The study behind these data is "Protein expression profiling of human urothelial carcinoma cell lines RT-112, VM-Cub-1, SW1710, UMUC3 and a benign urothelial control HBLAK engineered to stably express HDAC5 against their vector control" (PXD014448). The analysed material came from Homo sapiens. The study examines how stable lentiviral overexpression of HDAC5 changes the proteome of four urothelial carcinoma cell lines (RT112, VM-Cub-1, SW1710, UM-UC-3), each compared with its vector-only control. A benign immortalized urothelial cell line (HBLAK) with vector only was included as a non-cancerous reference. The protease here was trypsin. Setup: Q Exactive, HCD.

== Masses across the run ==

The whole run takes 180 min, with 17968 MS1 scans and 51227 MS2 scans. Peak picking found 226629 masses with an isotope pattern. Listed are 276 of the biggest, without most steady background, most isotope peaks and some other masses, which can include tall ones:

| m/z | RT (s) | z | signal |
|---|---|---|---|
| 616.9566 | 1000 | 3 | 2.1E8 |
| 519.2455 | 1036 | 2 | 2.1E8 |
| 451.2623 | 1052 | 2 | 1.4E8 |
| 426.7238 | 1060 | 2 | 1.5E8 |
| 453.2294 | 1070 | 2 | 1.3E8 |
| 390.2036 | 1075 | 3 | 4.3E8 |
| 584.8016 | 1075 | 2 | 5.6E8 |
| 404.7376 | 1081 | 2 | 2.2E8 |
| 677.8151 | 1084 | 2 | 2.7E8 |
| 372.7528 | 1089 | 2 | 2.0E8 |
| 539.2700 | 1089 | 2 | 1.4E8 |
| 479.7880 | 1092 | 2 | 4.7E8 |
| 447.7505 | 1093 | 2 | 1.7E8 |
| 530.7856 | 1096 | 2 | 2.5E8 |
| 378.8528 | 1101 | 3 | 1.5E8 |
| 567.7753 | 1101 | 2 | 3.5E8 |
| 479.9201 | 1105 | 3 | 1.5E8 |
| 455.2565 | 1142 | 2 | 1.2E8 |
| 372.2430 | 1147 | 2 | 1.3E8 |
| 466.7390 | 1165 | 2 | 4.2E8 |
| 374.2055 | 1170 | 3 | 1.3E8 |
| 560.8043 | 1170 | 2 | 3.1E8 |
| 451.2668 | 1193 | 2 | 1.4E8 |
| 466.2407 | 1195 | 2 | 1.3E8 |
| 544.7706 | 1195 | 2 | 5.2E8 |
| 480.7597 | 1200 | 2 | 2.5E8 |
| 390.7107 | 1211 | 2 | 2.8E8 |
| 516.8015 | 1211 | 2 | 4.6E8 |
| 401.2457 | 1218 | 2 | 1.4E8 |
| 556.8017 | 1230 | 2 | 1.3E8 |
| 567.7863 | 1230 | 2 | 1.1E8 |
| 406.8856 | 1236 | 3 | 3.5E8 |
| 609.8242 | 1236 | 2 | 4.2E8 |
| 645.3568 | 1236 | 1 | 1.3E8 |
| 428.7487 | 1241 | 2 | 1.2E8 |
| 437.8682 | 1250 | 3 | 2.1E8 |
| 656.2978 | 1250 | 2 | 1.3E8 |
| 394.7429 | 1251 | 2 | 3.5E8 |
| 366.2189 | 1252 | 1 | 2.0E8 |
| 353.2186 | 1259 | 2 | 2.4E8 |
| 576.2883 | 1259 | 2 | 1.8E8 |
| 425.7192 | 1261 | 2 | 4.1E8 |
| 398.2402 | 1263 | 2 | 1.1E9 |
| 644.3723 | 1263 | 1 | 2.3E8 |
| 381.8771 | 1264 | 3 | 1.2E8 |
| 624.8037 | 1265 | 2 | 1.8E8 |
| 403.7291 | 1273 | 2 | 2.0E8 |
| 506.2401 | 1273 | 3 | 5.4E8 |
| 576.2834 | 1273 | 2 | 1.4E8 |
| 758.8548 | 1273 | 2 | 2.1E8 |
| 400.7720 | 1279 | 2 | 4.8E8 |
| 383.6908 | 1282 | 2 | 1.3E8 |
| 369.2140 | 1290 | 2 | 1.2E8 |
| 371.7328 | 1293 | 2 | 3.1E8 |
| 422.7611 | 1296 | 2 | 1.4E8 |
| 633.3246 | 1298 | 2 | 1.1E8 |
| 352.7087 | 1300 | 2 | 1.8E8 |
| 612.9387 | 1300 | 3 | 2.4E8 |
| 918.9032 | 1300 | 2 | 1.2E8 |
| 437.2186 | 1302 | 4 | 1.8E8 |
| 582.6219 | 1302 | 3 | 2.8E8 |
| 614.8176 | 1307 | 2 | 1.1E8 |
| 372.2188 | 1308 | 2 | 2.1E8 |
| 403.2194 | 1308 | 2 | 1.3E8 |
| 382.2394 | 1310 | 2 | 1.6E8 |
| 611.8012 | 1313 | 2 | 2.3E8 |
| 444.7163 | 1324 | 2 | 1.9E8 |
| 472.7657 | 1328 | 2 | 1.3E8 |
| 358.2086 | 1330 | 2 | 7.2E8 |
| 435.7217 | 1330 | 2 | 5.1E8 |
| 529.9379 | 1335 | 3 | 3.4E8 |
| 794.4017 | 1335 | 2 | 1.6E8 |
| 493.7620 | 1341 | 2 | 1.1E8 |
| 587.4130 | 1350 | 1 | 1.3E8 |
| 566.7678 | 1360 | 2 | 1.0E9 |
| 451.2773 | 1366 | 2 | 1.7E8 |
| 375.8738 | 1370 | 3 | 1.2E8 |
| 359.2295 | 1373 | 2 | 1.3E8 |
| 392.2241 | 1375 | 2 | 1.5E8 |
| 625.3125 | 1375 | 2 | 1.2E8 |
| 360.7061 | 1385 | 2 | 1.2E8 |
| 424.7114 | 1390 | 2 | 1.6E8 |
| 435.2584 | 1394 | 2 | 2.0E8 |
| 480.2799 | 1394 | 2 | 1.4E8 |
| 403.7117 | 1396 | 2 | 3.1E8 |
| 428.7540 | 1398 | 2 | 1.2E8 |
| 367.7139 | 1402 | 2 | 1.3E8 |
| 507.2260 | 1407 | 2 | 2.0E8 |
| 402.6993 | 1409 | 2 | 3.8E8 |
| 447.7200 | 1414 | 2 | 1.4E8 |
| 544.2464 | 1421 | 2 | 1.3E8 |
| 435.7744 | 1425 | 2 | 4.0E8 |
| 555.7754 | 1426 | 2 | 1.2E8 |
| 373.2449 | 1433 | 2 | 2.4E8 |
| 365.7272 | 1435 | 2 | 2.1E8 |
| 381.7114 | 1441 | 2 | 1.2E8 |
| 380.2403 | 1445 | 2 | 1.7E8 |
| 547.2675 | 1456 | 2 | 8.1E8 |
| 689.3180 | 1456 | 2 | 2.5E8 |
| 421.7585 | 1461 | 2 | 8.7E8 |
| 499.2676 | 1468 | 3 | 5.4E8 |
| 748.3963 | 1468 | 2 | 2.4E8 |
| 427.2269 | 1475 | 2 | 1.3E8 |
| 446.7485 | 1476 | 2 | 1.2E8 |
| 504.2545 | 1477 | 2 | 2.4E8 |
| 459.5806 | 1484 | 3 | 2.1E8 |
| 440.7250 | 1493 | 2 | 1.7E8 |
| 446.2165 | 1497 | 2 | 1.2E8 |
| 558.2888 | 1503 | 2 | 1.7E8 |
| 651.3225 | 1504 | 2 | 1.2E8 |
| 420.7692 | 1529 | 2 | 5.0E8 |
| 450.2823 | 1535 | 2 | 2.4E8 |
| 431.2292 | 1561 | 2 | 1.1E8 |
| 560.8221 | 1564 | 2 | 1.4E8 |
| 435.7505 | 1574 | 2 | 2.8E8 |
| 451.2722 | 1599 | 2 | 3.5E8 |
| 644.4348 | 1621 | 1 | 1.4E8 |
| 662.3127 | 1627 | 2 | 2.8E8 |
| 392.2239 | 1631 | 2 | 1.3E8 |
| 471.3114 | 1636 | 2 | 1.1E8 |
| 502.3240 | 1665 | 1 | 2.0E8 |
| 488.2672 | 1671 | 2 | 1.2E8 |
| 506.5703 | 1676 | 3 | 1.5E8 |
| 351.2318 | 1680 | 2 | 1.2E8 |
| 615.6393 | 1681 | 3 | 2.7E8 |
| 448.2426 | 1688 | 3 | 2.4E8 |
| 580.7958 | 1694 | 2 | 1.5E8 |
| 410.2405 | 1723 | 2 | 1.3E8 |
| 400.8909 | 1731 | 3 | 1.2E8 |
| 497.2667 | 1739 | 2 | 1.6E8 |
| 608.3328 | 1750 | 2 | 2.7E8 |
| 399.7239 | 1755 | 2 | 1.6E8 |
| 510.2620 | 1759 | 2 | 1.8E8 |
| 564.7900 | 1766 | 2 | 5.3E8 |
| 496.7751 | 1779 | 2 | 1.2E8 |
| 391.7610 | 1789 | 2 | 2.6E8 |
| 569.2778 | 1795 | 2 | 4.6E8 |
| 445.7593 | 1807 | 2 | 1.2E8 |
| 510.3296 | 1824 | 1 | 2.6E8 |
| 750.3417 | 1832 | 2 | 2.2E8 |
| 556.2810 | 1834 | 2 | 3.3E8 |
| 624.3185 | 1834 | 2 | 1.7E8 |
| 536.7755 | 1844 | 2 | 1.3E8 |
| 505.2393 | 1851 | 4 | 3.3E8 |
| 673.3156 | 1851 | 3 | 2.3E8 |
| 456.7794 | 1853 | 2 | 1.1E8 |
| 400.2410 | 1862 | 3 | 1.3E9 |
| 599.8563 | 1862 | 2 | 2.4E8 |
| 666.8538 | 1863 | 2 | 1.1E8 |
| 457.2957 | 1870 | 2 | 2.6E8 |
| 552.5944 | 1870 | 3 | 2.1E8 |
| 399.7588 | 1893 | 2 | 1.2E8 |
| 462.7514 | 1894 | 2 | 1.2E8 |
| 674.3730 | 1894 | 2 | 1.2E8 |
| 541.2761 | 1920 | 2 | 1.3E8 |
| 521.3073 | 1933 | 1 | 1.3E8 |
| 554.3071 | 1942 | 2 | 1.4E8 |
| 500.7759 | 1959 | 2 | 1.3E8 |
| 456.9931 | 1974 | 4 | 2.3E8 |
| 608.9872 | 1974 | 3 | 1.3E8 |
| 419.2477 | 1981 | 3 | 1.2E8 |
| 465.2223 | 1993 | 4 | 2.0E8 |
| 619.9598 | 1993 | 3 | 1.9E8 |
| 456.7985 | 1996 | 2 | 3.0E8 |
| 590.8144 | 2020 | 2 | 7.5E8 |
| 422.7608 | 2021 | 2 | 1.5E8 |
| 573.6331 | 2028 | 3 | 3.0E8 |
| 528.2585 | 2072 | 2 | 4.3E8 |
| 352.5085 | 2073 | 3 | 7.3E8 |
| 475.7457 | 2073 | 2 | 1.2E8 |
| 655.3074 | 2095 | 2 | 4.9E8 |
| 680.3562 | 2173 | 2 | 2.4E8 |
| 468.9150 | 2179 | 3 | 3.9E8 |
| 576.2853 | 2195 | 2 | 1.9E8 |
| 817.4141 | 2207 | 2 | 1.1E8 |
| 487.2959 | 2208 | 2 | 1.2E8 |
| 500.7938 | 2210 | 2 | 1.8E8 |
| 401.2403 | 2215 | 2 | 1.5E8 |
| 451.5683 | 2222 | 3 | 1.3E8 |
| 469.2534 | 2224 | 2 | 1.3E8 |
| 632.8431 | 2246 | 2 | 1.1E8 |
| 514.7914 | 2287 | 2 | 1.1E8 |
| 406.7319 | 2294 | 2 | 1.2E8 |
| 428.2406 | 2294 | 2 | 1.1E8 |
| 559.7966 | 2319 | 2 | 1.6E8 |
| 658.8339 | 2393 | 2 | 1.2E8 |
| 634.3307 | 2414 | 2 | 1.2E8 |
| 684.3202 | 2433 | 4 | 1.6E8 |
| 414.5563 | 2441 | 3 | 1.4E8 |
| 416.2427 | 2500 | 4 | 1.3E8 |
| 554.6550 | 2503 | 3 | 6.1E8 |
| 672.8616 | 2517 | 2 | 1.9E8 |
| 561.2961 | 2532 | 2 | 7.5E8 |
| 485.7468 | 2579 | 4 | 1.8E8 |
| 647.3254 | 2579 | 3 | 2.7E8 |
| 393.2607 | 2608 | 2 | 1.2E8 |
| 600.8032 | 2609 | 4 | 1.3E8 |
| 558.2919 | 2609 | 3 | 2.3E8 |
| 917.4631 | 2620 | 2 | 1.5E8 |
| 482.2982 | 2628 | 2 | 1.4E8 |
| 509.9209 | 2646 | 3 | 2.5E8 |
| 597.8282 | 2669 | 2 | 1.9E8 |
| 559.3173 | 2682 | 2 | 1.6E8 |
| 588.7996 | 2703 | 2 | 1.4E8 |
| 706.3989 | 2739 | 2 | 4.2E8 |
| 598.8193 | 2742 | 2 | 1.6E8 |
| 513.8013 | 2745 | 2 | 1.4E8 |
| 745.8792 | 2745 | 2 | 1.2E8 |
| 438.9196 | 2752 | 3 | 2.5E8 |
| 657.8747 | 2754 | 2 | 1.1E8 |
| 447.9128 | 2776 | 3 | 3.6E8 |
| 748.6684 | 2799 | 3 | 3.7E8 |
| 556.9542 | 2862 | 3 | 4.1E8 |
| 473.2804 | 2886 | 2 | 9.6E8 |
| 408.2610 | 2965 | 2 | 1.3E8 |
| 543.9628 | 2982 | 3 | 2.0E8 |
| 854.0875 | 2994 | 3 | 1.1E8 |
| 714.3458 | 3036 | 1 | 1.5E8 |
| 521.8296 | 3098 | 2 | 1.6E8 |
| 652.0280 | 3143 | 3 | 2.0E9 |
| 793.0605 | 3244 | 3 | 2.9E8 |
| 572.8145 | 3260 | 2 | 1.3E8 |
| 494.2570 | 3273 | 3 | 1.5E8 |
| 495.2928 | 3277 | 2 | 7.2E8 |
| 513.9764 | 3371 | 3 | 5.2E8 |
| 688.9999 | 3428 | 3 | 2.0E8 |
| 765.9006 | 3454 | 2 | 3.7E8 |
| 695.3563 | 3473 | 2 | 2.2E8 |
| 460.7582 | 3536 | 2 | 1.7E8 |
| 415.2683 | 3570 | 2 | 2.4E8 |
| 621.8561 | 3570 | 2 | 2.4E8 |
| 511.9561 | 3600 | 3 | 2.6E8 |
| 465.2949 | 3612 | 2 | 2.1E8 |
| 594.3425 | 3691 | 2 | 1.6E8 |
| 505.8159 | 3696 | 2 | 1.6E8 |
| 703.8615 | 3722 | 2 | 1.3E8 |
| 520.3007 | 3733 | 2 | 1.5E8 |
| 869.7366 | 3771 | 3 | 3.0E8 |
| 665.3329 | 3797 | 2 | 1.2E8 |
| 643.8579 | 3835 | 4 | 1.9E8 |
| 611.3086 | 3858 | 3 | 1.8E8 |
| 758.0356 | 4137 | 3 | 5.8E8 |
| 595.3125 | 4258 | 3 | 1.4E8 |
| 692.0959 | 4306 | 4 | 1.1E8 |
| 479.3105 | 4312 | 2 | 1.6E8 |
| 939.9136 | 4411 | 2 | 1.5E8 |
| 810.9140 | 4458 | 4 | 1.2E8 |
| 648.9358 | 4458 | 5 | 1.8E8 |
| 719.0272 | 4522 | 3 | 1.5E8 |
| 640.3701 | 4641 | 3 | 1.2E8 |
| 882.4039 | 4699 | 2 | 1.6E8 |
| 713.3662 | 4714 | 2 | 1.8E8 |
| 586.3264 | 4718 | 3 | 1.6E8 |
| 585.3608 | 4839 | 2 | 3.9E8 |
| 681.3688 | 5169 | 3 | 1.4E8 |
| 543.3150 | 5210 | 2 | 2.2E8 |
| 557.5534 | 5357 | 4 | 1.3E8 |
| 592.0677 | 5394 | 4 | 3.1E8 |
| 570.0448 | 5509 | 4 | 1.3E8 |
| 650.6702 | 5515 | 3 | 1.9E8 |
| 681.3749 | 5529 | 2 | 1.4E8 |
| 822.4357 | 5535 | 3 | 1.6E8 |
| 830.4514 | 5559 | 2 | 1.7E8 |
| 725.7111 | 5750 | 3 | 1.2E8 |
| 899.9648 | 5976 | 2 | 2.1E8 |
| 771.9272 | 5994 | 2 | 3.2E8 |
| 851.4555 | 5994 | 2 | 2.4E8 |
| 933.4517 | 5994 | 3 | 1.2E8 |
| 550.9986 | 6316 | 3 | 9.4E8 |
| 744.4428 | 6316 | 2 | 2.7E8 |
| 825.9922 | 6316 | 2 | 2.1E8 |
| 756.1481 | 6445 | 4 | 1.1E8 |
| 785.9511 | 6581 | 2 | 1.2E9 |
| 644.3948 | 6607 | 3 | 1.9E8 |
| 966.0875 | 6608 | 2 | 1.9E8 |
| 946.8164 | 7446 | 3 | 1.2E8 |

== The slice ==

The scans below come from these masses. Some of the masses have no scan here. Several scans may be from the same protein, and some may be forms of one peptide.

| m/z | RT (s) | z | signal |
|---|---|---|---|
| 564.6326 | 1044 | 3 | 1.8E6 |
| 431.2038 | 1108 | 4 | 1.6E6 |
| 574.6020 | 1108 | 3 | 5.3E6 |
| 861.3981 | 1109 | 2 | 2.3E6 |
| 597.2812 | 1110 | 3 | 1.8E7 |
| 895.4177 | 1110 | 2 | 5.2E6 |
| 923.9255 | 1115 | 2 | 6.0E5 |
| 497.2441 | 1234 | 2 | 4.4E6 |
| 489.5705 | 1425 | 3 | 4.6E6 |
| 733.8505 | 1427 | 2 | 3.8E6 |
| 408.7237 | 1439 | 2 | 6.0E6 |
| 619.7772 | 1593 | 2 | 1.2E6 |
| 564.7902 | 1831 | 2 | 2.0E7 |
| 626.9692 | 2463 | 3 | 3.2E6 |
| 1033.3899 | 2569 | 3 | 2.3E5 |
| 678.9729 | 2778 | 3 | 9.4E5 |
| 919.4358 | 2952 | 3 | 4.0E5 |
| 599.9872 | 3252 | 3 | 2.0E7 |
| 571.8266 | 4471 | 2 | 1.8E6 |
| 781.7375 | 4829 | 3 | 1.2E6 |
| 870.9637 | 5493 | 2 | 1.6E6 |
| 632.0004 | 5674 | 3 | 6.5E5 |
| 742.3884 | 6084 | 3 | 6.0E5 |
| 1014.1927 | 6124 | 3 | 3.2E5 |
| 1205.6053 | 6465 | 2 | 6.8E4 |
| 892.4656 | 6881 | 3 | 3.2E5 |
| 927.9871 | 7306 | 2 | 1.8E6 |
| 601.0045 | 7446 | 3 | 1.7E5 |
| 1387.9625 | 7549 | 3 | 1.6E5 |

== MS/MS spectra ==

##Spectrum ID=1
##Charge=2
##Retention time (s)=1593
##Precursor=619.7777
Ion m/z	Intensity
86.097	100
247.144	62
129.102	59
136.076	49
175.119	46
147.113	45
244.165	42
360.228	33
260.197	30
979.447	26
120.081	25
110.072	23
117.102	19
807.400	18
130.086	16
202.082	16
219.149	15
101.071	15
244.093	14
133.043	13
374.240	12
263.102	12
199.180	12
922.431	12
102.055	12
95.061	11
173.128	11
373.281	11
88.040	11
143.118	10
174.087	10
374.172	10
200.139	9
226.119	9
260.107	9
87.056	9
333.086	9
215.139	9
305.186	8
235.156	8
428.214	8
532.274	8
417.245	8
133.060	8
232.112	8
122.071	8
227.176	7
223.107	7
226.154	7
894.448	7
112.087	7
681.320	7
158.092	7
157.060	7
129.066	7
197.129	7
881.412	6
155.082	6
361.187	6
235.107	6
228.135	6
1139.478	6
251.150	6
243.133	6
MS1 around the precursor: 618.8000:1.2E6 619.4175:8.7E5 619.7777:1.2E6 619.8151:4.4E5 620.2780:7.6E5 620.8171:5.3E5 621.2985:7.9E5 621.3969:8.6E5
Likeliest peptide: VC[Carbamidomethyl]GDFQDIER [99%]
Source protein: E3 ubiquitin-protein ligase DTX3L (DTX3L, Q8TDB6)
Ion assignments:
| m/z | ion |
|---|---|
| 86.10 | L/I immonium |
| 175.12 | y1 |
| 979.45 | y8 |
| 120.08 | F immonium |
| 807.40 | y6 |
| 101.07 | Q immonium |
| 133.04 | C(cam) immonium |
| 922.43 | y7 |
| 102.06 | E immonium |
| 88.04 | D immonium |
| 260.11 | b2 |
| 333.09 | internal-C[Carbamidomethyl]GD |
| 532.27 | y4 |
| 417.25 | y3 |
| 232.11 | a2 |
| 112.09 | R-NH3 immonium |
| 158.09 | y1-NH3 |
| 1139.48 | y9 |

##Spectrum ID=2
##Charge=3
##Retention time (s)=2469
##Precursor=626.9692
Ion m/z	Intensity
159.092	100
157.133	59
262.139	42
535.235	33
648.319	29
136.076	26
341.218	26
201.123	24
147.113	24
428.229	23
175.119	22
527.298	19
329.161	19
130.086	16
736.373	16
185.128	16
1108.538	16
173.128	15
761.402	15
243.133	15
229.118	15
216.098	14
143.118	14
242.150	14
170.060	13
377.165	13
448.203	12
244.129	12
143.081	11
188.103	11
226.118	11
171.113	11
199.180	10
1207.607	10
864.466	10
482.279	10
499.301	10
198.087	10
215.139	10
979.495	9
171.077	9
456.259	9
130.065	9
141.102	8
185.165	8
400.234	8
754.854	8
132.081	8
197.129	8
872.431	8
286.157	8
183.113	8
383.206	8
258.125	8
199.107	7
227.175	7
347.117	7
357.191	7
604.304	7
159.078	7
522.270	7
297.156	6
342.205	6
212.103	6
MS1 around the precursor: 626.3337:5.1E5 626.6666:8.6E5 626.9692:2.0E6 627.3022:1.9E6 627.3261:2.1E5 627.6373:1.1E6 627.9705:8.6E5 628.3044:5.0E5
Likeliest peptide: ALWC[Carbamidomethyl]SEDKQILSADDK [99%]
Source protein: Serine-threonine kinase receptor-associated protein (STRAP, Q9Y3F4)
Ion assignments:
| m/z | ion |
|---|---|
| 159.09 | W immonium |
| 157.13 | a2 |
| 262.14 | y2 |
| 535.24 | y5 |
| 648.32 | y6 |
| 147.11 | y1 |
| 130.09 | y1-NH3 |
| 185.13 | b2 |
| 761.40 | y7 |
| 377.17 | y3 |
| 448.20 | y4 |
| 244.13 | y2-H2O |
| 754.85 | y13++ |
| 872.43 | y8-NH3 |

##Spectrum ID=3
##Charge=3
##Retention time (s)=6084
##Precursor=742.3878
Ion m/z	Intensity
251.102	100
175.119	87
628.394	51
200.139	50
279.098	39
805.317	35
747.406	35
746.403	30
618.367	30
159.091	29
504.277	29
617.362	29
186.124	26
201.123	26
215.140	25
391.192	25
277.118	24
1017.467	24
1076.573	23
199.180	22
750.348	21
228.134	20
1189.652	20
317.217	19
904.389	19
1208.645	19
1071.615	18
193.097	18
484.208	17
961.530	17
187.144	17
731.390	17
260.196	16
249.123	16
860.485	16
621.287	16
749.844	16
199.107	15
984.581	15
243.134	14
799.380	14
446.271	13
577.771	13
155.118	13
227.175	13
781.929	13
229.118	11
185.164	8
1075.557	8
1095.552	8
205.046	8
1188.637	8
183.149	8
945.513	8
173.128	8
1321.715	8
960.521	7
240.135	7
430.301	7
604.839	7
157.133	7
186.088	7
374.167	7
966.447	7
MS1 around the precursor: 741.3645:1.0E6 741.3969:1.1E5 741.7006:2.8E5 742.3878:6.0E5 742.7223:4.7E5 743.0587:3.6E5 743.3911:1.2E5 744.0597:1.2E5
Likeliest peptide: M[Oxidation]MITSQD[Dehydrated]VLHSWAVPTLGLK [45%]; alternatively M[Oxidation]MITS[Dehydrated]QDVLHSWAVPTLGLK [20%]; alternatively M[Oxidation]MIT[Dehydrated]SQDVLHSWAVPTLGLK [20%]; alternatively none of these [15%]
Source protein: Cytochrome c oxidase subunit 2 (MT-CO2, P00403)
Ion assignments, assuming the first:
| m/z | ion |
|---|---|
| 628.39 | y6 |
| 805.32 | b7 |
| 159.09 | W immonium |
| 1017.47 | b9 |
| 750.35 | b13++ 13C |
| 317.22 | y3 |
| 904.39 | b8 |
| 1071.62 | y10 |
| 260.20 | y2 |
| 621.29 | b11++ |
| 749.84 | b13++ |
| 984.58 | y9 |
| 799.38 | b14++ |
| 577.77 | b10++ |
| 430.30 | y4 |
| 604.84 | y11++ |

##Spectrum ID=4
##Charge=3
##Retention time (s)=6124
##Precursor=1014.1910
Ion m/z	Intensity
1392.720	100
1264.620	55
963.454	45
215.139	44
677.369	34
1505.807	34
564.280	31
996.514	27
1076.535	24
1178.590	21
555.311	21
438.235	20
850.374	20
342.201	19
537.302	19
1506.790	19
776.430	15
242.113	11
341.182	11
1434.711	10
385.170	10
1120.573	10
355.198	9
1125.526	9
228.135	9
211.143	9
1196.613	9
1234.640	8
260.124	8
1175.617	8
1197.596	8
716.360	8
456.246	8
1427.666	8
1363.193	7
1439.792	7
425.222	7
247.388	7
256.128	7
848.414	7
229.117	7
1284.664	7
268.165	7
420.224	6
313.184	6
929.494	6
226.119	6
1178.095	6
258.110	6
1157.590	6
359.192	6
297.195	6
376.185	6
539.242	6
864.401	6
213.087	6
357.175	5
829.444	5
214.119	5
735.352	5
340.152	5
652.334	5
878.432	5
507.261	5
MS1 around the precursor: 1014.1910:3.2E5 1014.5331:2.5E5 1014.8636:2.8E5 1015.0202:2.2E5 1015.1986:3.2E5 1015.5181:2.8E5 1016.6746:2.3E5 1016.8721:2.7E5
Likeliest peptide: TLTGT[Dehydrated]VIDSGDGVTHVIPVAEGYVIGSC[Carbamidomethyl]IK [15%]; alternatively TLTGTVIDSGD[Dehydrated]GVTHVIPVAEGYVIGSC[Carbamidomethyl]IK [10%]; alternatively none of these [75%]
Source protein: Actin-related protein 3 (ACTR3, P61158), if the peptide is right
Ion assignments, assuming the first:
| m/z | ion |
|---|---|
| 1392.72 | y13 |
| 215.14 | b2 |
| 677.37 | y6 |
| 1505.81 | y14 |
| 564.28 | y5 |
| 996.51 | y9 |
| 1178.59 | y11-H2O |
| 555.31 | b6 |
| 438.24 | b5-H2O |
| 537.30 | b6-H2O |
| 776.43 | y7 |
| 242.11 | internal-TGT[Dehydrated] |
| 341.18 | internal-TGT[Dehydrated]V |
| 1120.57 | y22-H2O++ |
| 355.20 | b4-H2O |
| 211.14 | internal-IP |
| 1196.61 | y11 |
| 1234.64 | y24-H2O++ |
| 456.25 | b5 |
| 1363.19 | y27++ |
| 229.12 | internal-ID |
| 1284.66 | y25-NH3++ |
| 268.17 | internal-PVA |
| 420.22 | y3 |
| 1178.10 | y23-H2O++ |
| 258.11 | internal-AEG |
| 357.18 | internal-VAEG |
| 507.26 | y4 |

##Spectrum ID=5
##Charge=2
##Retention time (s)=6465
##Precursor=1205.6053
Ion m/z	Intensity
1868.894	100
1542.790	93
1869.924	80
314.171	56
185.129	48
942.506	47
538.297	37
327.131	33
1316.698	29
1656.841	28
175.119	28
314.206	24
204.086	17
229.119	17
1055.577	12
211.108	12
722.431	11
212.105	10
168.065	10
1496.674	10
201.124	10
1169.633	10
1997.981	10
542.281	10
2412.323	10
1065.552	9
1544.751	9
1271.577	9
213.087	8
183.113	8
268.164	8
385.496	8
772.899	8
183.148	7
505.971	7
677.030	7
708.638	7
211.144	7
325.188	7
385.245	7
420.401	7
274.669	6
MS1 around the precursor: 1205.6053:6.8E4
Likeliest peptide: ALEVEPDNPEFNIGYAITVYR [99%]
Source protein: Interferon-induced protein with tetratricopeptide repeats 5 (IFIT5, Q13325)
Ion assignments:
| m/z | ion |
|---|---|
| 1868.89 | y16 |
| 1542.79 | y13 |
| 314.17 | b3 |
| 185.13 | b2 |
| 942.51 | y8 |
| 538.30 | y4 |
| 327.13 | internal-PDN |
| 1316.70 | y11 |
| 1656.84 | y14 |
| 175.12 | y1 |
| 314.21 | internal-ITV |
| 229.12 | internal-EV |
| 1055.58 | y9 |
| 211.11 | internal-EV-H2O |
| 212.11 | internal-NP |
| 201.12 | internal-TV |
| 1169.63 | y10 |
| 1997.98 | y17 |
| 542.28 | b5 |
| 213.09 | internal-PD |
| 183.11 | internal-TV-H2O |
| 385.25 | internal-AITV |

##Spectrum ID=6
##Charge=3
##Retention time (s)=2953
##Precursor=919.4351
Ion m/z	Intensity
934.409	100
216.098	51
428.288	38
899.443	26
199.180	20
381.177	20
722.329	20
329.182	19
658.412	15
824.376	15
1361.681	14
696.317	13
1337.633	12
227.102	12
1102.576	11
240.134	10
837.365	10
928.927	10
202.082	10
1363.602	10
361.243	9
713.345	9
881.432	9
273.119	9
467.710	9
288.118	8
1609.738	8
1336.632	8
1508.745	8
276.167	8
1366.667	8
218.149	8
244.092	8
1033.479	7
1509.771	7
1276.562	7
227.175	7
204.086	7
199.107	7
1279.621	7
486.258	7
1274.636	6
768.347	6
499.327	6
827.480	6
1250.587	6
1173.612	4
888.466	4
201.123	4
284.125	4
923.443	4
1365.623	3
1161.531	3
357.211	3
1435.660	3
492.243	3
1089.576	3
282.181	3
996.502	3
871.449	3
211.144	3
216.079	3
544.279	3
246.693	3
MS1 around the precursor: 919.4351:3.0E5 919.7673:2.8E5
Likeliest peptide: no peptide assigned
A peptide near this m/z would explain some peaks: SQIFSTASDNQPTVTIK, charge 2, m/z 918.97; its peaks: b2 216.10, b3 329.18, y3 361.24, y6 658.41, y10 1102.58, y11 1173.61

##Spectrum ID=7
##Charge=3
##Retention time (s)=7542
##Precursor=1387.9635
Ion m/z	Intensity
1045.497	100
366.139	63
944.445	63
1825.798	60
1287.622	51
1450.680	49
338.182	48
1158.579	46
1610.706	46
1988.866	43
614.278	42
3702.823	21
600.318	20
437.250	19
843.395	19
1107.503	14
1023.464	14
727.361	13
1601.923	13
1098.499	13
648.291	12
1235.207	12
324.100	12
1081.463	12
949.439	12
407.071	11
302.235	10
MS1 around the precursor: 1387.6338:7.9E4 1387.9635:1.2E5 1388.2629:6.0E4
Likeliest peptide: NLEQEISFDFGPNGEFAYLYSQC[Carbamidomethyl]YELTTNEYVYR as its M+2 isotope [70%]; alternatively NLEQEISFDFGPN[Deamidated]GEFAYLYSQC[Carbamidomethyl]YELTTNEYVYR as its M+1 isotope [20%]
Source protein: Glucosidase 2 subunit beta (PRKCSH, P14314)
Ion assignments, assuming the first:
| m/z | ion |
|---|---|
| 1045.50 | y8 |
| 944.45 | y7 |
| 1825.80 | y14 |
| 1287.62 | y10 |
| 1450.68 | y11 |
| 338.18 | y2 |
| 1158.58 | y9 |
| 1610.71 | y12 |
| 1988.87 | y15 |
| 614.28 | b5 |
| 600.32 | y4 |
| 437.25 | y3 |
| 843.40 | y6 |
| 727.36 | b6 |
| 324.10 | internal-C[Carbamidomethyl]Y |

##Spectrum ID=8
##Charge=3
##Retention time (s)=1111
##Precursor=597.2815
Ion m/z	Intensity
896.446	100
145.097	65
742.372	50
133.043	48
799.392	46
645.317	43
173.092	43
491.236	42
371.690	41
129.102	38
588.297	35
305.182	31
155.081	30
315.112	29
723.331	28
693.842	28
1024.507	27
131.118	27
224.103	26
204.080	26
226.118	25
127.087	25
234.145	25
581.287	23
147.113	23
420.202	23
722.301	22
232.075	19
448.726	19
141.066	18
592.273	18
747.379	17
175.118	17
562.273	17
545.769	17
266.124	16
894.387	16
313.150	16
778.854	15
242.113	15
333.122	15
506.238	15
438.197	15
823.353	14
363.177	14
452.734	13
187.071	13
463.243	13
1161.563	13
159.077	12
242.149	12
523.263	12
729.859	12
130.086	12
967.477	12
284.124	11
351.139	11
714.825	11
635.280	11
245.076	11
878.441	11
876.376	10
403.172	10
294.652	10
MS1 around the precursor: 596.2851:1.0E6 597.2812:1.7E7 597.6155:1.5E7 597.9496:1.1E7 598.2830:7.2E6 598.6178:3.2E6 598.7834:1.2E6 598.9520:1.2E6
Likeliest peptide: ATC[Carbamidomethyl]APQHGAPGPGPADASK [99%]
Source protein: Filamin-A (FLNA, P21333)
Ion assignments:
| m/z | ion |
|---|---|
| 896.45 | y10 |
| 145.10 | a2 |
| 742.37 | y8 |
| 133.04 | C(cam) immonium |
| 799.39 | y9 |
| 645.32 | y7 |
| 173.09 | b2 |
| 491.24 | internal-PQHGA |
| 371.69 | y8++ |
| 129.10 | y1-H2O |
| 588.30 | y6 |
| 305.18 | y3 |
| 155.08 | b2-H2O |
| 315.11 | b3-H2O |
| 693.84 | y15++ |
| 1024.51 | y12 |
| 204.08 | internal-C[Carbamidomethyl]A-CO |
| 226.12 | internal-PQ |
| 234.15 | y2 |
| 581.29 | y13++ |
| 147.11 | y1 |
| 232.08 | internal-C[Carbamidomethyl]A |
| 448.73 | y10++ |
| 141.07 | internal-AS-H2O |
| 266.12 | internal-QH |
| 894.39 | b9 |
| 778.85 | b17++ |
| 333.12 | b3 |
| 438.20 | internal-PGPAD |
| 823.35 | b8 |
| 363.18 | y8-NH3++ |
| 187.07 | internal-AD |
| 1161.56 | y13 |
| 159.08 | internal-AS |
| 130.09 | y1-NH3 |
| 967.48 | y11 |
| 284.12 | internal-PAD |
| 878.44 | y10-H2O |
| 876.38 | b9-H2O |
| 403.17 | b8-H2O++ |
| 294.65 | y6++ |

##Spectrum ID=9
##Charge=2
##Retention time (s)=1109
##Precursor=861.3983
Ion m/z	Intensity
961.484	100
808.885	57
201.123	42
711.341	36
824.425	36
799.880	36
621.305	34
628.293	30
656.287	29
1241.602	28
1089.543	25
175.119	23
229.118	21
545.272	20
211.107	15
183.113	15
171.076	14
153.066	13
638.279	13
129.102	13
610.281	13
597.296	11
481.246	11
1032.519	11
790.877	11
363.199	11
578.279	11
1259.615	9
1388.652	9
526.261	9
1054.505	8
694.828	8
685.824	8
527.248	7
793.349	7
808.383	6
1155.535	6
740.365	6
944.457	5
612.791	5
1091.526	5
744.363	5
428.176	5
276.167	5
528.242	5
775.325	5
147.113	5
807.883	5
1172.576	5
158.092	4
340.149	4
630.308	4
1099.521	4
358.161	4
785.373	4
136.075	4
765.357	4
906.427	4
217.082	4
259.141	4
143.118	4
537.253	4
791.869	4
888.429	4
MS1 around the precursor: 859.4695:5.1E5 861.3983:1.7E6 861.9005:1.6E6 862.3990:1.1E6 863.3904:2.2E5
Likeliest peptide: EIENM[Oxidation]GAHLNAYTSR [98%]
Source protein: Mitochondrial-processing peptidase subunit beta (PMPCB, O75439)
Ion assignments:
| m/z | ion |
|---|---|
| 961.48 | y8 |
| 711.34 | y6 |
| 824.43 | y7 |
| 1089.54 | y10 |
| 175.12 | y1 |
| 545.27 | y10++ |
| 610.28 | y11-NH3++ |
| 597.30 | y5 |
| 481.25 | y8++ |
| 1032.52 | y9 |
| 363.20 | y3 |
| 526.26 | y4 |
| 944.46 | y8-NH3 |
| 1172.58 | y11-CH4SO |
| 158.09 | y1-NH3 |
| 136.08 | Y immonium |

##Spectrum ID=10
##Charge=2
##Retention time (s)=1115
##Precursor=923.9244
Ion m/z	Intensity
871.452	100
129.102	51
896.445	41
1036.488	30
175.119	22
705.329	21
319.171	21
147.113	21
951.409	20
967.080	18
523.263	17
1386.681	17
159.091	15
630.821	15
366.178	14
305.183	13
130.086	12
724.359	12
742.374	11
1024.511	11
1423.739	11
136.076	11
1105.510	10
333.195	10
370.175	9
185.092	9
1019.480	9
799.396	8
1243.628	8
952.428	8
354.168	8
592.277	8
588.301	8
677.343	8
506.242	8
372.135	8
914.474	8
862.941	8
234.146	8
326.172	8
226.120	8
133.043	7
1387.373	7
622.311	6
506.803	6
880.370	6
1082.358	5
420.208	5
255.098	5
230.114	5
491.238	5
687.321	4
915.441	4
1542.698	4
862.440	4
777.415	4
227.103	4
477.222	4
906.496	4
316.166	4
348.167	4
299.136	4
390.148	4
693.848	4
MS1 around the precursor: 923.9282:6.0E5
Compared with scan 8, this peptide measures about 57.01 Da heavier. The peaks in common include that scan's y2, y3, y6, y8, y9, y10, y12 and y15++. Moved by the same mass: that scan's b8 to 880.37, b9 to 951.41.
Likeliest peptide: [Carbamidomethyl]-ATC[Carbamidomethyl]APQHGAPGPGPADASK [70%]; alternatively none of these [30%]
Source protein: Filamin-A (FLNA, P21333), if the peptide is right
Ion assignments:
| m/z | ion |
|---|---|
| 129.10 | y1-H2O |
| 896.45 | y10 |
| 705.33 | b15-H2O++ |
| 147.11 | y1 |
| 951.41 | b9 |
| 1386.68 | y15 |
| 305.18 | y3 |
| 130.09 | y1-NH3 |
| 724.36 | y8-H2O |
| 742.37 | y8 |
| 1024.51 | y12 |
| 799.40 | y9 |
| 588.30 | y6 |
| 372.14 | b3-H2O |
| 234.15 | y2 |
| 226.12 | internal-GAP |
| 133.04 | C(cam) immonium |
| 880.37 | b8 |
| 420.21 | y4 |
| 230.11 | b2 |
| 491.24 | y5 |
| 1542.70 | b16 |
| 390.15 | b3 |
| 693.85 | y15++ |

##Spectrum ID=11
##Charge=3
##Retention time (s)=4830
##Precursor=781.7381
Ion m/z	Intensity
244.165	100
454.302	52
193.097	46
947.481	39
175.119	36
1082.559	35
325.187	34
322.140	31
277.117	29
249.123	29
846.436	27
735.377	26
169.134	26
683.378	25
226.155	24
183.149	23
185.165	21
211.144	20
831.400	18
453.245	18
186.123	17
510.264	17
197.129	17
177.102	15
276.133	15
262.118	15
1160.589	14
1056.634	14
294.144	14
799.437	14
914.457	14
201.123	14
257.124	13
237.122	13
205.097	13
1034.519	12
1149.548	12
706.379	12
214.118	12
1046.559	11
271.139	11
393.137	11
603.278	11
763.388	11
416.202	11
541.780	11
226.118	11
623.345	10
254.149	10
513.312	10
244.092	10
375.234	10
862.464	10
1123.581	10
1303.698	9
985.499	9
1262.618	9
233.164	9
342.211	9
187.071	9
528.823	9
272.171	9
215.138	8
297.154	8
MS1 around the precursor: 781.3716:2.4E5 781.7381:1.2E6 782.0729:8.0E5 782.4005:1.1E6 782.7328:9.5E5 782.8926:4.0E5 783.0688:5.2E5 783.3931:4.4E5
Likeliest peptide: [Carbamidomethyl]-YTPVQQGPVGVNVTYGGDPIPK [40%]; alternatively none of these [60%]
Source protein: Filamin-A (FLNA, P21333), if the peptide is right
Ion assignments:
| m/z | ion |
|---|---|
| 244.17 | y2 |
| 454.30 | y4 |
| 193.10 | a1 |
| 947.48 | y9 |
| 325.19 | internal-PVQ |
| 322.14 | b2 |
| 846.44 | y8 |
| 683.38 | y7 |
| 226.16 | y2-H2O |
| 831.40 | b7 |
| 453.25 | internal-PVQQ |
| 510.26 | internal-PVQQG |
| 1160.59 | y11 |
| 294.14 | a2 |
| 1046.56 | y10 |
| 271.14 | internal-GVN |
| 393.14 | internal-YGGD |
| 254.15 | internal-GPV |

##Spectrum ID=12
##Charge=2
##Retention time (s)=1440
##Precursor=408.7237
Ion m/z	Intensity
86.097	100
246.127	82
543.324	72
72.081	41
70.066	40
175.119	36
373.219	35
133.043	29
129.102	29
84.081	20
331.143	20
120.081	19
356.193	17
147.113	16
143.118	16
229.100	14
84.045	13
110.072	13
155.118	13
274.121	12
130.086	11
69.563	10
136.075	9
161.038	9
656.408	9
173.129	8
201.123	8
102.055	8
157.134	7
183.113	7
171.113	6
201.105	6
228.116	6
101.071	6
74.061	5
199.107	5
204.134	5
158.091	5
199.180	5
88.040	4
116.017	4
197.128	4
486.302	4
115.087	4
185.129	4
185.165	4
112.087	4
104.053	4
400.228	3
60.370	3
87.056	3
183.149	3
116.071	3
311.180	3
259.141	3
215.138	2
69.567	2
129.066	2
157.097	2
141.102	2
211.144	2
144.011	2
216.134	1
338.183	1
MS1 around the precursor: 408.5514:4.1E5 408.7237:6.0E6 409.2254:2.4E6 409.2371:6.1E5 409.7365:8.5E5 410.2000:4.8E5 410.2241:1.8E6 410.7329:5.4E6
Likeliest peptide: C[Carbamidomethyl]LGIPTR [99%]
Source protein: Protein-glutamine gamma-glutamyltransferase 2 (TGM2, P21980) (or a close relative)
Ion assignments:
| m/z | ion |
|---|---|
| 86.10 | L/I immonium |
| 246.13 | a2 |
| 543.32 | y5 |
| 70.07 | P immonium |
| 175.12 | y1 |
| 373.22 | y3 |
| 133.04 | a1 |
| 331.14 | b3 |
| 356.19 | y3-NH3 |
| 143.12 | internal-LG-CO |
| 274.12 | b2 |
| 656.41 | y6 |
| 171.11 | internal-LG |
| 74.06 | T immonium |
| 199.11 | internal-PT |
| 158.09 | y1-NH3 |
| 486.30 | y4 |
| 112.09 | R-NH3 immonium |
| 183.15 | internal-IP-CO |
| 259.14 | y2-NH3 |
| 211.14 | internal-IP |

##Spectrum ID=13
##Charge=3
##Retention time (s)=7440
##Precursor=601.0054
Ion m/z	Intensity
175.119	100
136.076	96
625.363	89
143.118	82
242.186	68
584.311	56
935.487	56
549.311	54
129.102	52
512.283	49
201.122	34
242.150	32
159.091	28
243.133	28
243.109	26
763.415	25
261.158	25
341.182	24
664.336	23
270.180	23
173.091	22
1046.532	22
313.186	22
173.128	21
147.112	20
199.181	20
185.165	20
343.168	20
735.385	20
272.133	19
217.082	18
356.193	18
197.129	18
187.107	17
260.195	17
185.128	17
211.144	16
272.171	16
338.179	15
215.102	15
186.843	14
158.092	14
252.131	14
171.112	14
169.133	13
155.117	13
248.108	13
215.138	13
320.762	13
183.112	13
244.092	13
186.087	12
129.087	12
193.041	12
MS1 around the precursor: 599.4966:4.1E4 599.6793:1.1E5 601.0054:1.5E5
Likeliest peptide: [Carbamidomethyl]-LVQNIIQTAVDQFVR [90%]
Source protein: A-kinase anchor protein 12 (AKAP12, Q02952)
Ion assignments:
| m/z | ion |
|---|---|
| 175.12 | y1 |
| 625.36 | b5 |
| 143.12 | a1 |
| 242.19 | a2 |
| 935.49 | y8 |
| 549.31 | y4 |
| 512.28 | b4 |
| 242.15 | internal-IQ |
| 243.11 | internal-QN |
| 763.42 | y6 |
| 664.34 | y5 |
| 270.18 | b2 |
| 173.09 | internal-TA |
| 1046.53 | y9-NH3 |
| 356.19 | internal-QNI |
| 187.11 | internal-VD-CO |
| 215.10 | internal-VD |
| 158.09 | y1-NH3 |
| 171.11 | b1 |
| 244.09 | internal-DQ |

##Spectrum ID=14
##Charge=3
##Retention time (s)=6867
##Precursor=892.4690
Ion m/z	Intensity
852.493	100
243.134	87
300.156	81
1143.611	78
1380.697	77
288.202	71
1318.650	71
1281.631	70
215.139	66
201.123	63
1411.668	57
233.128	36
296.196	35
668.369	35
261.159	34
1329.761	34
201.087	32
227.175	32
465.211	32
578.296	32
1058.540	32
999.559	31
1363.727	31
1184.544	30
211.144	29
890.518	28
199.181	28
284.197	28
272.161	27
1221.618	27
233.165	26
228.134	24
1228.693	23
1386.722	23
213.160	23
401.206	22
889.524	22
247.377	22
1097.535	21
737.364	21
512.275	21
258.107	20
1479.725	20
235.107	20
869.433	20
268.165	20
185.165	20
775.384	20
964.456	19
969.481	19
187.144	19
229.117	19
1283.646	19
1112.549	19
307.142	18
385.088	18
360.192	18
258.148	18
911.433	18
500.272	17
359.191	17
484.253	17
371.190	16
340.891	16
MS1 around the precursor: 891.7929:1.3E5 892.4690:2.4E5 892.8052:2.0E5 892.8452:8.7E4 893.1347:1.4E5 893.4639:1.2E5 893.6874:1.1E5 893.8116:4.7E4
Likeliest peptide: TRPVVDLAFSGITPYGYFLISAC[Carbamidomethyl]K [90%]
Source protein: Serine-threonine kinase receptor-associated protein (STRAP, Q9Y3F4)
Ion assignments:
| m/z | ion |
|---|---|
| 852.49 | b8 |
| 300.16 | internal-DLA |
| 1143.61 | b11 |
| 1318.65 | y11 |
| 296.20 | internal-PVV |
| 668.37 | b6 |
| 465.21 | y4 |
| 578.30 | y5 |
| 1058.54 | y9 |
| 999.56 | b9 |
| 272.16 | internal-GIT |
| 307.14 | y2 |
| 359.19 | internal-SGIT |

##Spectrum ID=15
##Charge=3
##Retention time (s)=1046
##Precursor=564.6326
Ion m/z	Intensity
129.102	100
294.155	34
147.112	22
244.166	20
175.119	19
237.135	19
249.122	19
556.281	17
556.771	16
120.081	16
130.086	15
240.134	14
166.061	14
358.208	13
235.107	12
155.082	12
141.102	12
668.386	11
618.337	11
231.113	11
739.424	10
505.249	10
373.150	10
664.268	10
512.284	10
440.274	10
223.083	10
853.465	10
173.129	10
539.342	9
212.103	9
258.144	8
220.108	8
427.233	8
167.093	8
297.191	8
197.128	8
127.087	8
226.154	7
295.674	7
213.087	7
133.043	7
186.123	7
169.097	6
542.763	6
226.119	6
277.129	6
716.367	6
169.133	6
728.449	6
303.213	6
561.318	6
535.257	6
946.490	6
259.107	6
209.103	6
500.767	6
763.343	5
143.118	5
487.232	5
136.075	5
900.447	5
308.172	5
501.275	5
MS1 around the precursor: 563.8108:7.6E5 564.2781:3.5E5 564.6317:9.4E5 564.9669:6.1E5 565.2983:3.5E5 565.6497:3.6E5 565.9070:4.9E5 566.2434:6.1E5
Likeliest peptide: none found

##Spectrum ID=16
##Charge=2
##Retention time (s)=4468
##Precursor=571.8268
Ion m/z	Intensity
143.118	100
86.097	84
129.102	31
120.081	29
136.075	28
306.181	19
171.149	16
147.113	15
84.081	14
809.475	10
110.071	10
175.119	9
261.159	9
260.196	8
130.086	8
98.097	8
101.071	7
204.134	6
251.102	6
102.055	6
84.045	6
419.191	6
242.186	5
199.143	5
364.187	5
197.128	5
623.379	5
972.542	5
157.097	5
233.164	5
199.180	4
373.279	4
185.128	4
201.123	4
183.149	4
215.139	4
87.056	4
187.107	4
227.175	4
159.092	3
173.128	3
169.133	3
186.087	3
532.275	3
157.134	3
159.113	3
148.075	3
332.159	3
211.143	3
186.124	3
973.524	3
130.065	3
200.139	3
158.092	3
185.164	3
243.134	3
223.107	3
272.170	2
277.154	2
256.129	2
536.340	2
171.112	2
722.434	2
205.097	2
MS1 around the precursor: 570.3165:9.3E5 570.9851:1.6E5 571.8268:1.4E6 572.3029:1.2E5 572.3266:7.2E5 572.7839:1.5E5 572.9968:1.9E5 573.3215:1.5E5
Likeliest peptide: [Carbamidomethyl]-LYSVSYLLK [75%]; alternatively none of these [25%]
Source protein: Filamin-A (FLNA, P21333), if the peptide is right
Ion assignments:
| m/z | ion |
|---|---|
| 143.12 | a1 |
| 86.10 | L/I immonium |
| 129.10 | y1-H2O |
| 136.08 | Y immonium |
| 306.18 | a2 |
| 147.11 | y1 |
| 84.08 | K-NH3 immonium |
| 809.48 | y7 |
| 260.20 | y2 |
| 130.09 | y1-NH3 |
| 251.10 | internal-YS |
| 242.19 | y2-H2O |
| 364.19 | internal-SYL |
| 623.38 | y5 |
| 972.54 | y8 |
| 199.18 | internal-LL-CO |
| 373.28 | y3 |
| 187.11 | internal-SV |
| 227.18 | internal-LL |
| 159.11 | internal-SV-CO |
| 223.11 | internal-YS-CO |
| 277.15 | internal-YL |
| 536.34 | y4 |
| 171.11 | b1 |
| 722.43 | y6 |

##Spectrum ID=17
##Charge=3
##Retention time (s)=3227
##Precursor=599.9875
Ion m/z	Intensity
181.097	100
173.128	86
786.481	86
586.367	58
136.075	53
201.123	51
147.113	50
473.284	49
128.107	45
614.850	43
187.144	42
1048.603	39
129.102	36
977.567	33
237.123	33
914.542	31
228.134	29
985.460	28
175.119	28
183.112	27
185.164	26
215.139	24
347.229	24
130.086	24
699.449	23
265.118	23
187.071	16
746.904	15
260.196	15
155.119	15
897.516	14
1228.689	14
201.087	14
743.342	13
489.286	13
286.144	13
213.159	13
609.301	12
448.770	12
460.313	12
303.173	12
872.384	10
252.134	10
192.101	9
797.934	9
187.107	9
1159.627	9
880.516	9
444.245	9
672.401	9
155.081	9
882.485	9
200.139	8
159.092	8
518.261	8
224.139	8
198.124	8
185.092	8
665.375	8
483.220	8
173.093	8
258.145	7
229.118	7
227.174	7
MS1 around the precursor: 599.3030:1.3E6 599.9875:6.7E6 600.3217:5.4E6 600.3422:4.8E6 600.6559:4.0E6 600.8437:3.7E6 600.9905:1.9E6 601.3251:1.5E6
Likeliest peptide: VTYTPM[Carbamidomethyl]APGSYLISIK [25%]; alternatively [Carbamidomethyl]-VTYTPMAPGSYLISIK [10%]; alternatively none of these [65%]
Source protein: Filamin-A (FLNA, P21333), if the peptide is right
Ion assignments, assuming the first:
| m/z | ion |
|---|---|
| 173.13 | a2 |
| 136.08 | Y immonium |
| 201.12 | b2 |
| 147.11 | y1 |
| 1048.60 | y10 |
| 129.10 | y1-H2O |
| 977.57 | y9 |
| 183.11 | b2-H2O |
| 347.23 | y3 |
| 130.09 | y1-NH3 |
| 260.20 | y2 |
| 489.29 | y9++ |
| 460.31 | y4 |
| 880.52 | y8 |
| 518.26 | internal-PGSYL |

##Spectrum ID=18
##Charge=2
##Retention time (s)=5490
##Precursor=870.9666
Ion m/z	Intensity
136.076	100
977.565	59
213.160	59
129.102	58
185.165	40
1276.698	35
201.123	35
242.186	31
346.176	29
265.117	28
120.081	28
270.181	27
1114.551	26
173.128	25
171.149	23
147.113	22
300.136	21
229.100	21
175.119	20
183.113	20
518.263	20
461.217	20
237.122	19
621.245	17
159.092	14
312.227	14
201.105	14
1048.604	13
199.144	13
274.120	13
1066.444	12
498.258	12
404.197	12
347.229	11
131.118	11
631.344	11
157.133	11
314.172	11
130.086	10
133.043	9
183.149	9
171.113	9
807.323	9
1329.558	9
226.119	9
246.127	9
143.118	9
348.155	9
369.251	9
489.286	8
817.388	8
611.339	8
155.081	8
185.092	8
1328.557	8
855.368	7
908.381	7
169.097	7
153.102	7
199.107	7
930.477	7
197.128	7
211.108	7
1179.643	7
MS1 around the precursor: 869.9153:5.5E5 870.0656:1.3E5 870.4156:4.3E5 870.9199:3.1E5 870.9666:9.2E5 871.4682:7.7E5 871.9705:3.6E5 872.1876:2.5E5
Likeliest peptide: VTYTPMAPGSYLISIK [90%]
Source protein: Filamin-A (FLNA, P21333)
Ion assignments:
| m/z | ion |
|---|---|
| 136.08 | Y immonium |
| 977.57 | y9 |
| 129.10 | y1-H2O |
| 1276.70 | y12 |
| 201.12 | b2 |
| 242.19 | y2-H2O |
| 346.18 | b3-H2O |
| 173.13 | a2 |
| 147.11 | y1 |
| 300.14 | internal-PMA |
| 183.11 | b2-H2O |
| 518.26 | internal-PGSYL |
| 1048.60 | y10 |
| 347.23 | y3 |
| 631.34 | internal-PGSYLI |
| 130.09 | y1-NH3 |
| 226.12 | internal-APG |
| 489.29 | y9++ |
| 1179.64 | y11 |

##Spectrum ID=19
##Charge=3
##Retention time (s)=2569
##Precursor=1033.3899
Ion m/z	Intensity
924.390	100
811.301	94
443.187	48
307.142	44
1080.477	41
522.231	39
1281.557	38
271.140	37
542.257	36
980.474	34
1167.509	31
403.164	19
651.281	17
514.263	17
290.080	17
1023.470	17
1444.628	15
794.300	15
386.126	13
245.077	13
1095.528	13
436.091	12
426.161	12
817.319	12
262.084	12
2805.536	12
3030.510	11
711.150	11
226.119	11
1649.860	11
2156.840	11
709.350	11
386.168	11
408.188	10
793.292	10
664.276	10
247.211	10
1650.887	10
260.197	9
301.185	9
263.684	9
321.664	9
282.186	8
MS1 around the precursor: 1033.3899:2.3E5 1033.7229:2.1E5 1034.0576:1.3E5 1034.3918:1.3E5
Likeliest peptide: [Carbamidomethyl]-VNDGVC[Carbamidomethyl]DC[Carbamidomethyl]C[Carbamidomethyl]DGTDEYNSGVIC[Carbamidomethyl]ENTC[Carbamidomethyl]K [75%]; alternatively none of these [25%]
Source protein: Glucosidase 2 subunit beta (PRKCSH, P14314), if the peptide is right
Ion assignments:
| m/z | ion |
|---|---|
| 924.39 | y7 |
| 811.30 | y6 |
| 443.19 | b4 |
| 307.14 | y2 |
| 1080.48 | y9 |
| 522.23 | y4 |
| 1281.56 | y11 |
| 271.14 | b2 |
| 542.26 | b5 |
| 1167.51 | y10 |
| 403.16 | internal-IC[Carbamidomethyl]E |
| 651.28 | y5 |
| 514.26 | a5 |
| 290.08 | internal-C[Carbamidomethyl]E |
| 1023.47 | y8 |
| 1444.63 | y12 |
| 245.08 | internal-DE |
| 426.16 | b4-NH3 |
| 817.32 | b7 |
| 262.08 | internal-TC[Carbamidomethyl] |
| 386.17 | b3 |
| 408.19 | y3 |
| 793.29 | y6-H2O |

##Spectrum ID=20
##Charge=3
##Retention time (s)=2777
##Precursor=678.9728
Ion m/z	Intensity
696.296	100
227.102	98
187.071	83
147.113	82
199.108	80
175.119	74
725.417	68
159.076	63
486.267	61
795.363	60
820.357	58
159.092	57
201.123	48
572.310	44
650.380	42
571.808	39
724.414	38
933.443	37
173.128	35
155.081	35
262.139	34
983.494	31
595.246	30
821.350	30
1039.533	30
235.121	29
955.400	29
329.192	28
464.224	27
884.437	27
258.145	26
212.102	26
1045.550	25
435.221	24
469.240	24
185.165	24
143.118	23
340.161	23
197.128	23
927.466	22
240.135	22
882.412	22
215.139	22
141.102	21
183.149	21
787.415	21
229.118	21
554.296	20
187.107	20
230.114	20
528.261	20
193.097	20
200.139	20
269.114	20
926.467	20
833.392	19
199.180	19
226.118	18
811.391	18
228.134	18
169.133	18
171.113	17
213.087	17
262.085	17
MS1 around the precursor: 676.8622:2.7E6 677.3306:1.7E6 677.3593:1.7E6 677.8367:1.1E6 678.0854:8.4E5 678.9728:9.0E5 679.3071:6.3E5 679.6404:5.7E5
Likeliest peptide: LYGHGYEIFC[Carbamidomethyl]VTC[Carbamidomethyl]NSSK [99%]
Source protein: Elongator complex protein 2 (ELP2, Q6IA86)
Ion assignments:
| m/z | ion |
|---|---|
| 696.30 | y6 |
| 147.11 | y1 |
| 795.36 | y7 |
| 820.36 | b7 |
| 933.44 | b8 |
| 595.25 | y5 |
| 955.40 | y8 |
| 435.22 | y4 |
| 528.26 | b5 |

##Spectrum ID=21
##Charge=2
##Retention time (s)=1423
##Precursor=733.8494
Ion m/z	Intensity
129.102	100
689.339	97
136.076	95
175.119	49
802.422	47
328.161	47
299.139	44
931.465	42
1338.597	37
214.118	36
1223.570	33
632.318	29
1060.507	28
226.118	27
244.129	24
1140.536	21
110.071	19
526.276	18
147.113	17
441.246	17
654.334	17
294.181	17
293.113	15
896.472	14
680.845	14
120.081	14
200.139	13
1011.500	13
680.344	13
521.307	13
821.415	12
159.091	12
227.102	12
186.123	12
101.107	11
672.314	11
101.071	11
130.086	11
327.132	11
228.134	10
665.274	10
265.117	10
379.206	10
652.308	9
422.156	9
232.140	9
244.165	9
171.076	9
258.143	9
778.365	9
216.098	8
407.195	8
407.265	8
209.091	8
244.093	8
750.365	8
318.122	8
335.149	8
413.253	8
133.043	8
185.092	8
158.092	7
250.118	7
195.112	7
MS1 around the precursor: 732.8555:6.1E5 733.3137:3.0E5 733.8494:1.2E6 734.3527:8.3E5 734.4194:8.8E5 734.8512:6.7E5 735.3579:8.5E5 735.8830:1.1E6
Likeliest peptide: KDYEEIGPSIC[Carbamidomethyl]R [99%]
Source protein: Actin-related protein 3 (ACTR3, P61158)
Ion assignments:
| m/z | ion |
|---|---|
| 689.34 | y6 |
| 136.08 | Y immonium |
| 175.12 | y1 |
| 802.42 | y7 |
| 931.47 | y8 |
| 1338.60 | y11 |
| 1223.57 | y10 |
| 632.32 | y5 |
| 1060.51 | y9 |
| 226.12 | b2-H2O |
| 244.13 | b2 |
| 293.11 | internal-YE |
| 227.10 | b2-NH3 |
| 101.11 | a1 |
| 672.31 | y6-NH3 |
| 665.27 | b5 |
| 265.12 | internal-YE-CO |
| 422.16 | internal-YEE |
| 778.37 | b6 |
| 407.20 | b3 |
| 750.37 | a6 |
| 318.12 | y2-NH3 |
| 335.15 | y2 |
| 133.04 | C(cam) immonium |
| 185.09 | internal-PS |
| 158.09 | y1-NH3 |

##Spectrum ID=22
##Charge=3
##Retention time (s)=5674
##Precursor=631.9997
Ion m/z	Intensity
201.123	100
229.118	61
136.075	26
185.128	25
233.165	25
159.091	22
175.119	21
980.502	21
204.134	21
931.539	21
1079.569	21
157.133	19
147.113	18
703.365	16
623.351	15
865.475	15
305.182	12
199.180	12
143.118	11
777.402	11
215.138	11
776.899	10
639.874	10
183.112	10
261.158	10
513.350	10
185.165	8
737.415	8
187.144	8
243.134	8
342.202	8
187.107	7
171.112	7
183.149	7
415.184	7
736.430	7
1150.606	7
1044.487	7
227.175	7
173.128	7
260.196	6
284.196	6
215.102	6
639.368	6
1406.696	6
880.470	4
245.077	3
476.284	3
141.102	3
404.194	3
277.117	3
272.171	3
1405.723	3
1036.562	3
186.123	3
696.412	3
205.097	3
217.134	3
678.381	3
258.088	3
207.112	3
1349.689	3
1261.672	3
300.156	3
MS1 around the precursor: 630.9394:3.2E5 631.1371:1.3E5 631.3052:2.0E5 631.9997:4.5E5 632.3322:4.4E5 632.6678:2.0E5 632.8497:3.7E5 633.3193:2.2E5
Likeliest peptide: DLLFGSGSWPRPYLTGK [99%]
Source protein: Beta-hexosaminidase subunit alpha (HEXA, P06865)
Ion assignments:
| m/z | ion |
|---|---|
| 201.12 | a2 |
| 229.12 | b2 |
| 136.08 | Y immonium |
| 233.17 | internal-LF-CO |
| 159.09 | W immonium |
| 204.13 | y2 |
| 931.54 | y8 |
| 147.11 | y1 |
| 703.37 | y13++ |
| 305.18 | y3 |
| 199.18 | internal-LL-CO |
| 777.40 | y14++ 13C |
| 215.14 | internal-LT |
| 776.90 | y14++ |
| 261.16 | internal-LF |
| 187.14 | internal-LT-CO |
| 342.20 | b3 |
| 187.11 | y2-NH3 |
| 227.18 | internal-LL |
| 1405.72 | y13 |
| 186.12 | y2-H2O |
| 205.10 | internal-FG |
| 678.38 | y6 |
| 1261.67 | y11 |
Probably mixed in: DLADLAAYTALK, charge 2, m/z 632.84; its peaks: y2 260.20, b3 300.16, b4 415.18, y7 737.42, y10 1036.56

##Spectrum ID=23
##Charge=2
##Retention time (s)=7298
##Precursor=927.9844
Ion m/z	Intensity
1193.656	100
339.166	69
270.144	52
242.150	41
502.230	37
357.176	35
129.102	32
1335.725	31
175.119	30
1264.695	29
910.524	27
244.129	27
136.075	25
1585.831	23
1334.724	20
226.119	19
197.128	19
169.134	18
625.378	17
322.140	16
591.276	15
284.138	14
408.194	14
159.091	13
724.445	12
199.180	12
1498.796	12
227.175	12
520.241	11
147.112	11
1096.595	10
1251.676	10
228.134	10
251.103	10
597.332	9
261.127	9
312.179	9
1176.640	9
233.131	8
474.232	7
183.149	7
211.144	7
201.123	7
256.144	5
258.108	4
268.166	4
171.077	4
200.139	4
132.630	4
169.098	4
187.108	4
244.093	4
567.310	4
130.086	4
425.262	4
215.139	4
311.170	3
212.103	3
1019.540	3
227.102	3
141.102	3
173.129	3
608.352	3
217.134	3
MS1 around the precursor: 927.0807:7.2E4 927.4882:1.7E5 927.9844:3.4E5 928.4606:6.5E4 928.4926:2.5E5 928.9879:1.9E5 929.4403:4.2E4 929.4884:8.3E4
Likeliest peptide: [Acetyl]-AGVSYAAPWWVSLLHR [99%]
Source protein: Protein tweety homolog 3 (TTYH3, Q9C0H2)
Ion assignments:
| m/z | ion |
|---|---|
| 1193.66 | y9 |
| 339.17 | b4-H2O |
| 270.14 | b3 |
| 242.15 | a3 |
| 502.23 | b5-H2O |
| 357.18 | b4 |
| 1335.73 | y11 |
| 175.12 | y1 |
| 1264.70 | y10 |
| 910.52 | y7 |
| 244.13 | internal-GVS |
| 136.08 | Y immonium |
| 1585.83 | y13 |
| 226.12 | internal-GVS-H2O |
| 625.38 | y5 |
| 322.14 | internal-SYA |
| 591.28 | b6 |
| 284.14 | internal-PW |
| 159.09 | W immonium |
| 724.45 | y6 |
| 199.18 | internal-LL-CO |
| 1498.80 | y12 |
| 227.18 | internal-LL |
| 520.24 | b5 |
| 1096.60 | y8 |
| 251.10 | internal-SY |
| 597.33 | y9++ |
| 312.18 | y2 |
| 1176.64 | y9-NH3 |
| 201.12 | internal-SL |
| 256.14 | internal-PW-CO |
| 171.08 | b2 |
| 169.10 | internal-AP |
| 187.11 | internal-VS |
| 425.26 | y3 |
| 141.10 | internal-AP-CO |
| 173.13 | internal-SL-CO |
| 608.35 | y5-NH3 |

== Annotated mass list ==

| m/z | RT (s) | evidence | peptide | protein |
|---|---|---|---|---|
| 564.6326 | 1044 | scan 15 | unknown | - |
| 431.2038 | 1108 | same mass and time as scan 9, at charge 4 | EIENM[Oxidation]GAHLNAYTSR | PMPCB |
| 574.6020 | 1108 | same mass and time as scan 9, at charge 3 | EIENM[Oxidation]GAHLNAYTSR | PMPCB |
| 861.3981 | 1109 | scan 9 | EIENM[Oxidation]GAHLNAYTSR | PMPCB |
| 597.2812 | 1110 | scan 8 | ATC[Carbamidomethyl]APQHGAPGPGPADASK | FLNA |
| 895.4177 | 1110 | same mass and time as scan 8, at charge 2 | ATC[Carbamidomethyl]APQHGAPGPGPADASK | FLNA |
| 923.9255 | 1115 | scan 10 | [Carbamidomethyl]-ATC[Carbamidomethyl]APQHGAPGPGPADASK (uncertain) | FLNA, if the peptide is right |
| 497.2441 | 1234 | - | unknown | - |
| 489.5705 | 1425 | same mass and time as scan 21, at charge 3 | KDYEEIGPSIC[Carbamidomethyl]R | ACTR3 |
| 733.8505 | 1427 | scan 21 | KDYEEIGPSIC[Carbamidomethyl]R | ACTR3 |
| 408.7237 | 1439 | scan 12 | C[Carbamidomethyl]LGIPTR | TGM2 (or a close relative) |
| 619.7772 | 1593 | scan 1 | VC[Carbamidomethyl]GDFQDIER | DTX3L |
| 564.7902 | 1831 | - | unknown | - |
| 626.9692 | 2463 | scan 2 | ALWC[Carbamidomethyl]SEDKQILSADDK | STRAP |
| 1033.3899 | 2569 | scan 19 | [Carbamidomethyl]-VNDGVC[Carbamidomethyl]DC[Carbamidomethyl]C[Carbamidomethyl]DGTDEYNSGVIC[Carbamidomethyl]ENTC[Carbamidomethyl]K (uncertain) | PRKCSH, if the peptide is right |
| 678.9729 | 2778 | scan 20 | LYGHGYEIFC[Carbamidomethyl]VTC[Carbamidomethyl]NSSK | ELP2 |
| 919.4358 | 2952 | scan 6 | unknown | - |
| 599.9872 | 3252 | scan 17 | VTYTPM[Carbamidomethyl]APGSYLISIK (only a guess) | FLNA, if the peptide is right |
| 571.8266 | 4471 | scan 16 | [Carbamidomethyl]-LYSVSYLLK (uncertain) | FLNA, if the peptide is right |
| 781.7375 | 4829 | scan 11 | [Carbamidomethyl]-YTPVQQGPVGVNVTYGGDPIPK (only a guess) | FLNA, if the peptide is right |
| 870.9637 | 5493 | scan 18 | VTYTPMAPGSYLISIK | FLNA |
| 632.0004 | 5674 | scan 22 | DLLFGSGSWPRPYLTGK | HEXA |
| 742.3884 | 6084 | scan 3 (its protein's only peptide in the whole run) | M[Oxidation]MITSQD[Dehydrated]VLHSWAVPTLGLK (site uncertain) | MT-CO2 (rests on one peptide) |
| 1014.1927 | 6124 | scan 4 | TLTGT[Dehydrated]VIDSGDGVTHVIPVAEGYVIGSC[Carbamidomethyl]IK (only a guess) | ACTR3, if the peptide is right |
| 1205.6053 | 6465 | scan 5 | ALEVEPDNPEFNIGYAITVYR | IFIT5 |
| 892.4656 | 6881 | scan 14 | TRPVVDLAFSGITPYGYFLISAC[Carbamidomethyl]K | STRAP |
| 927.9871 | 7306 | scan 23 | [Acetyl]-AGVSYAAPWWVSLLHR | TTYH3 |
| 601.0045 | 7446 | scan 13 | [Carbamidomethyl]-LVQNIIQTAVDQFVR | AKAP12 |
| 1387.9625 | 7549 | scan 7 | NLEQEISFDFGPNGEFAYLYSQC[Carbamidomethyl]YELTTNEYVYR as its M+2 isotope (uncertain) | PRKCSH |

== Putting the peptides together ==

- Scans 2 and 14: 2 peptides of Serine-threonine kinase receptor-associated protein (STRAP, Q9Y3F4). These scans cover residues 14-37 and 149-164 of its 350 residues.
- Scans 8 and 18: 2 peptides of Filamin-A (FLNA, P21333). These scans cover residues 2485-2500 and 2541-2559 of its 2647 residues. Scans 10, 11, 16 and 17 may belong here too.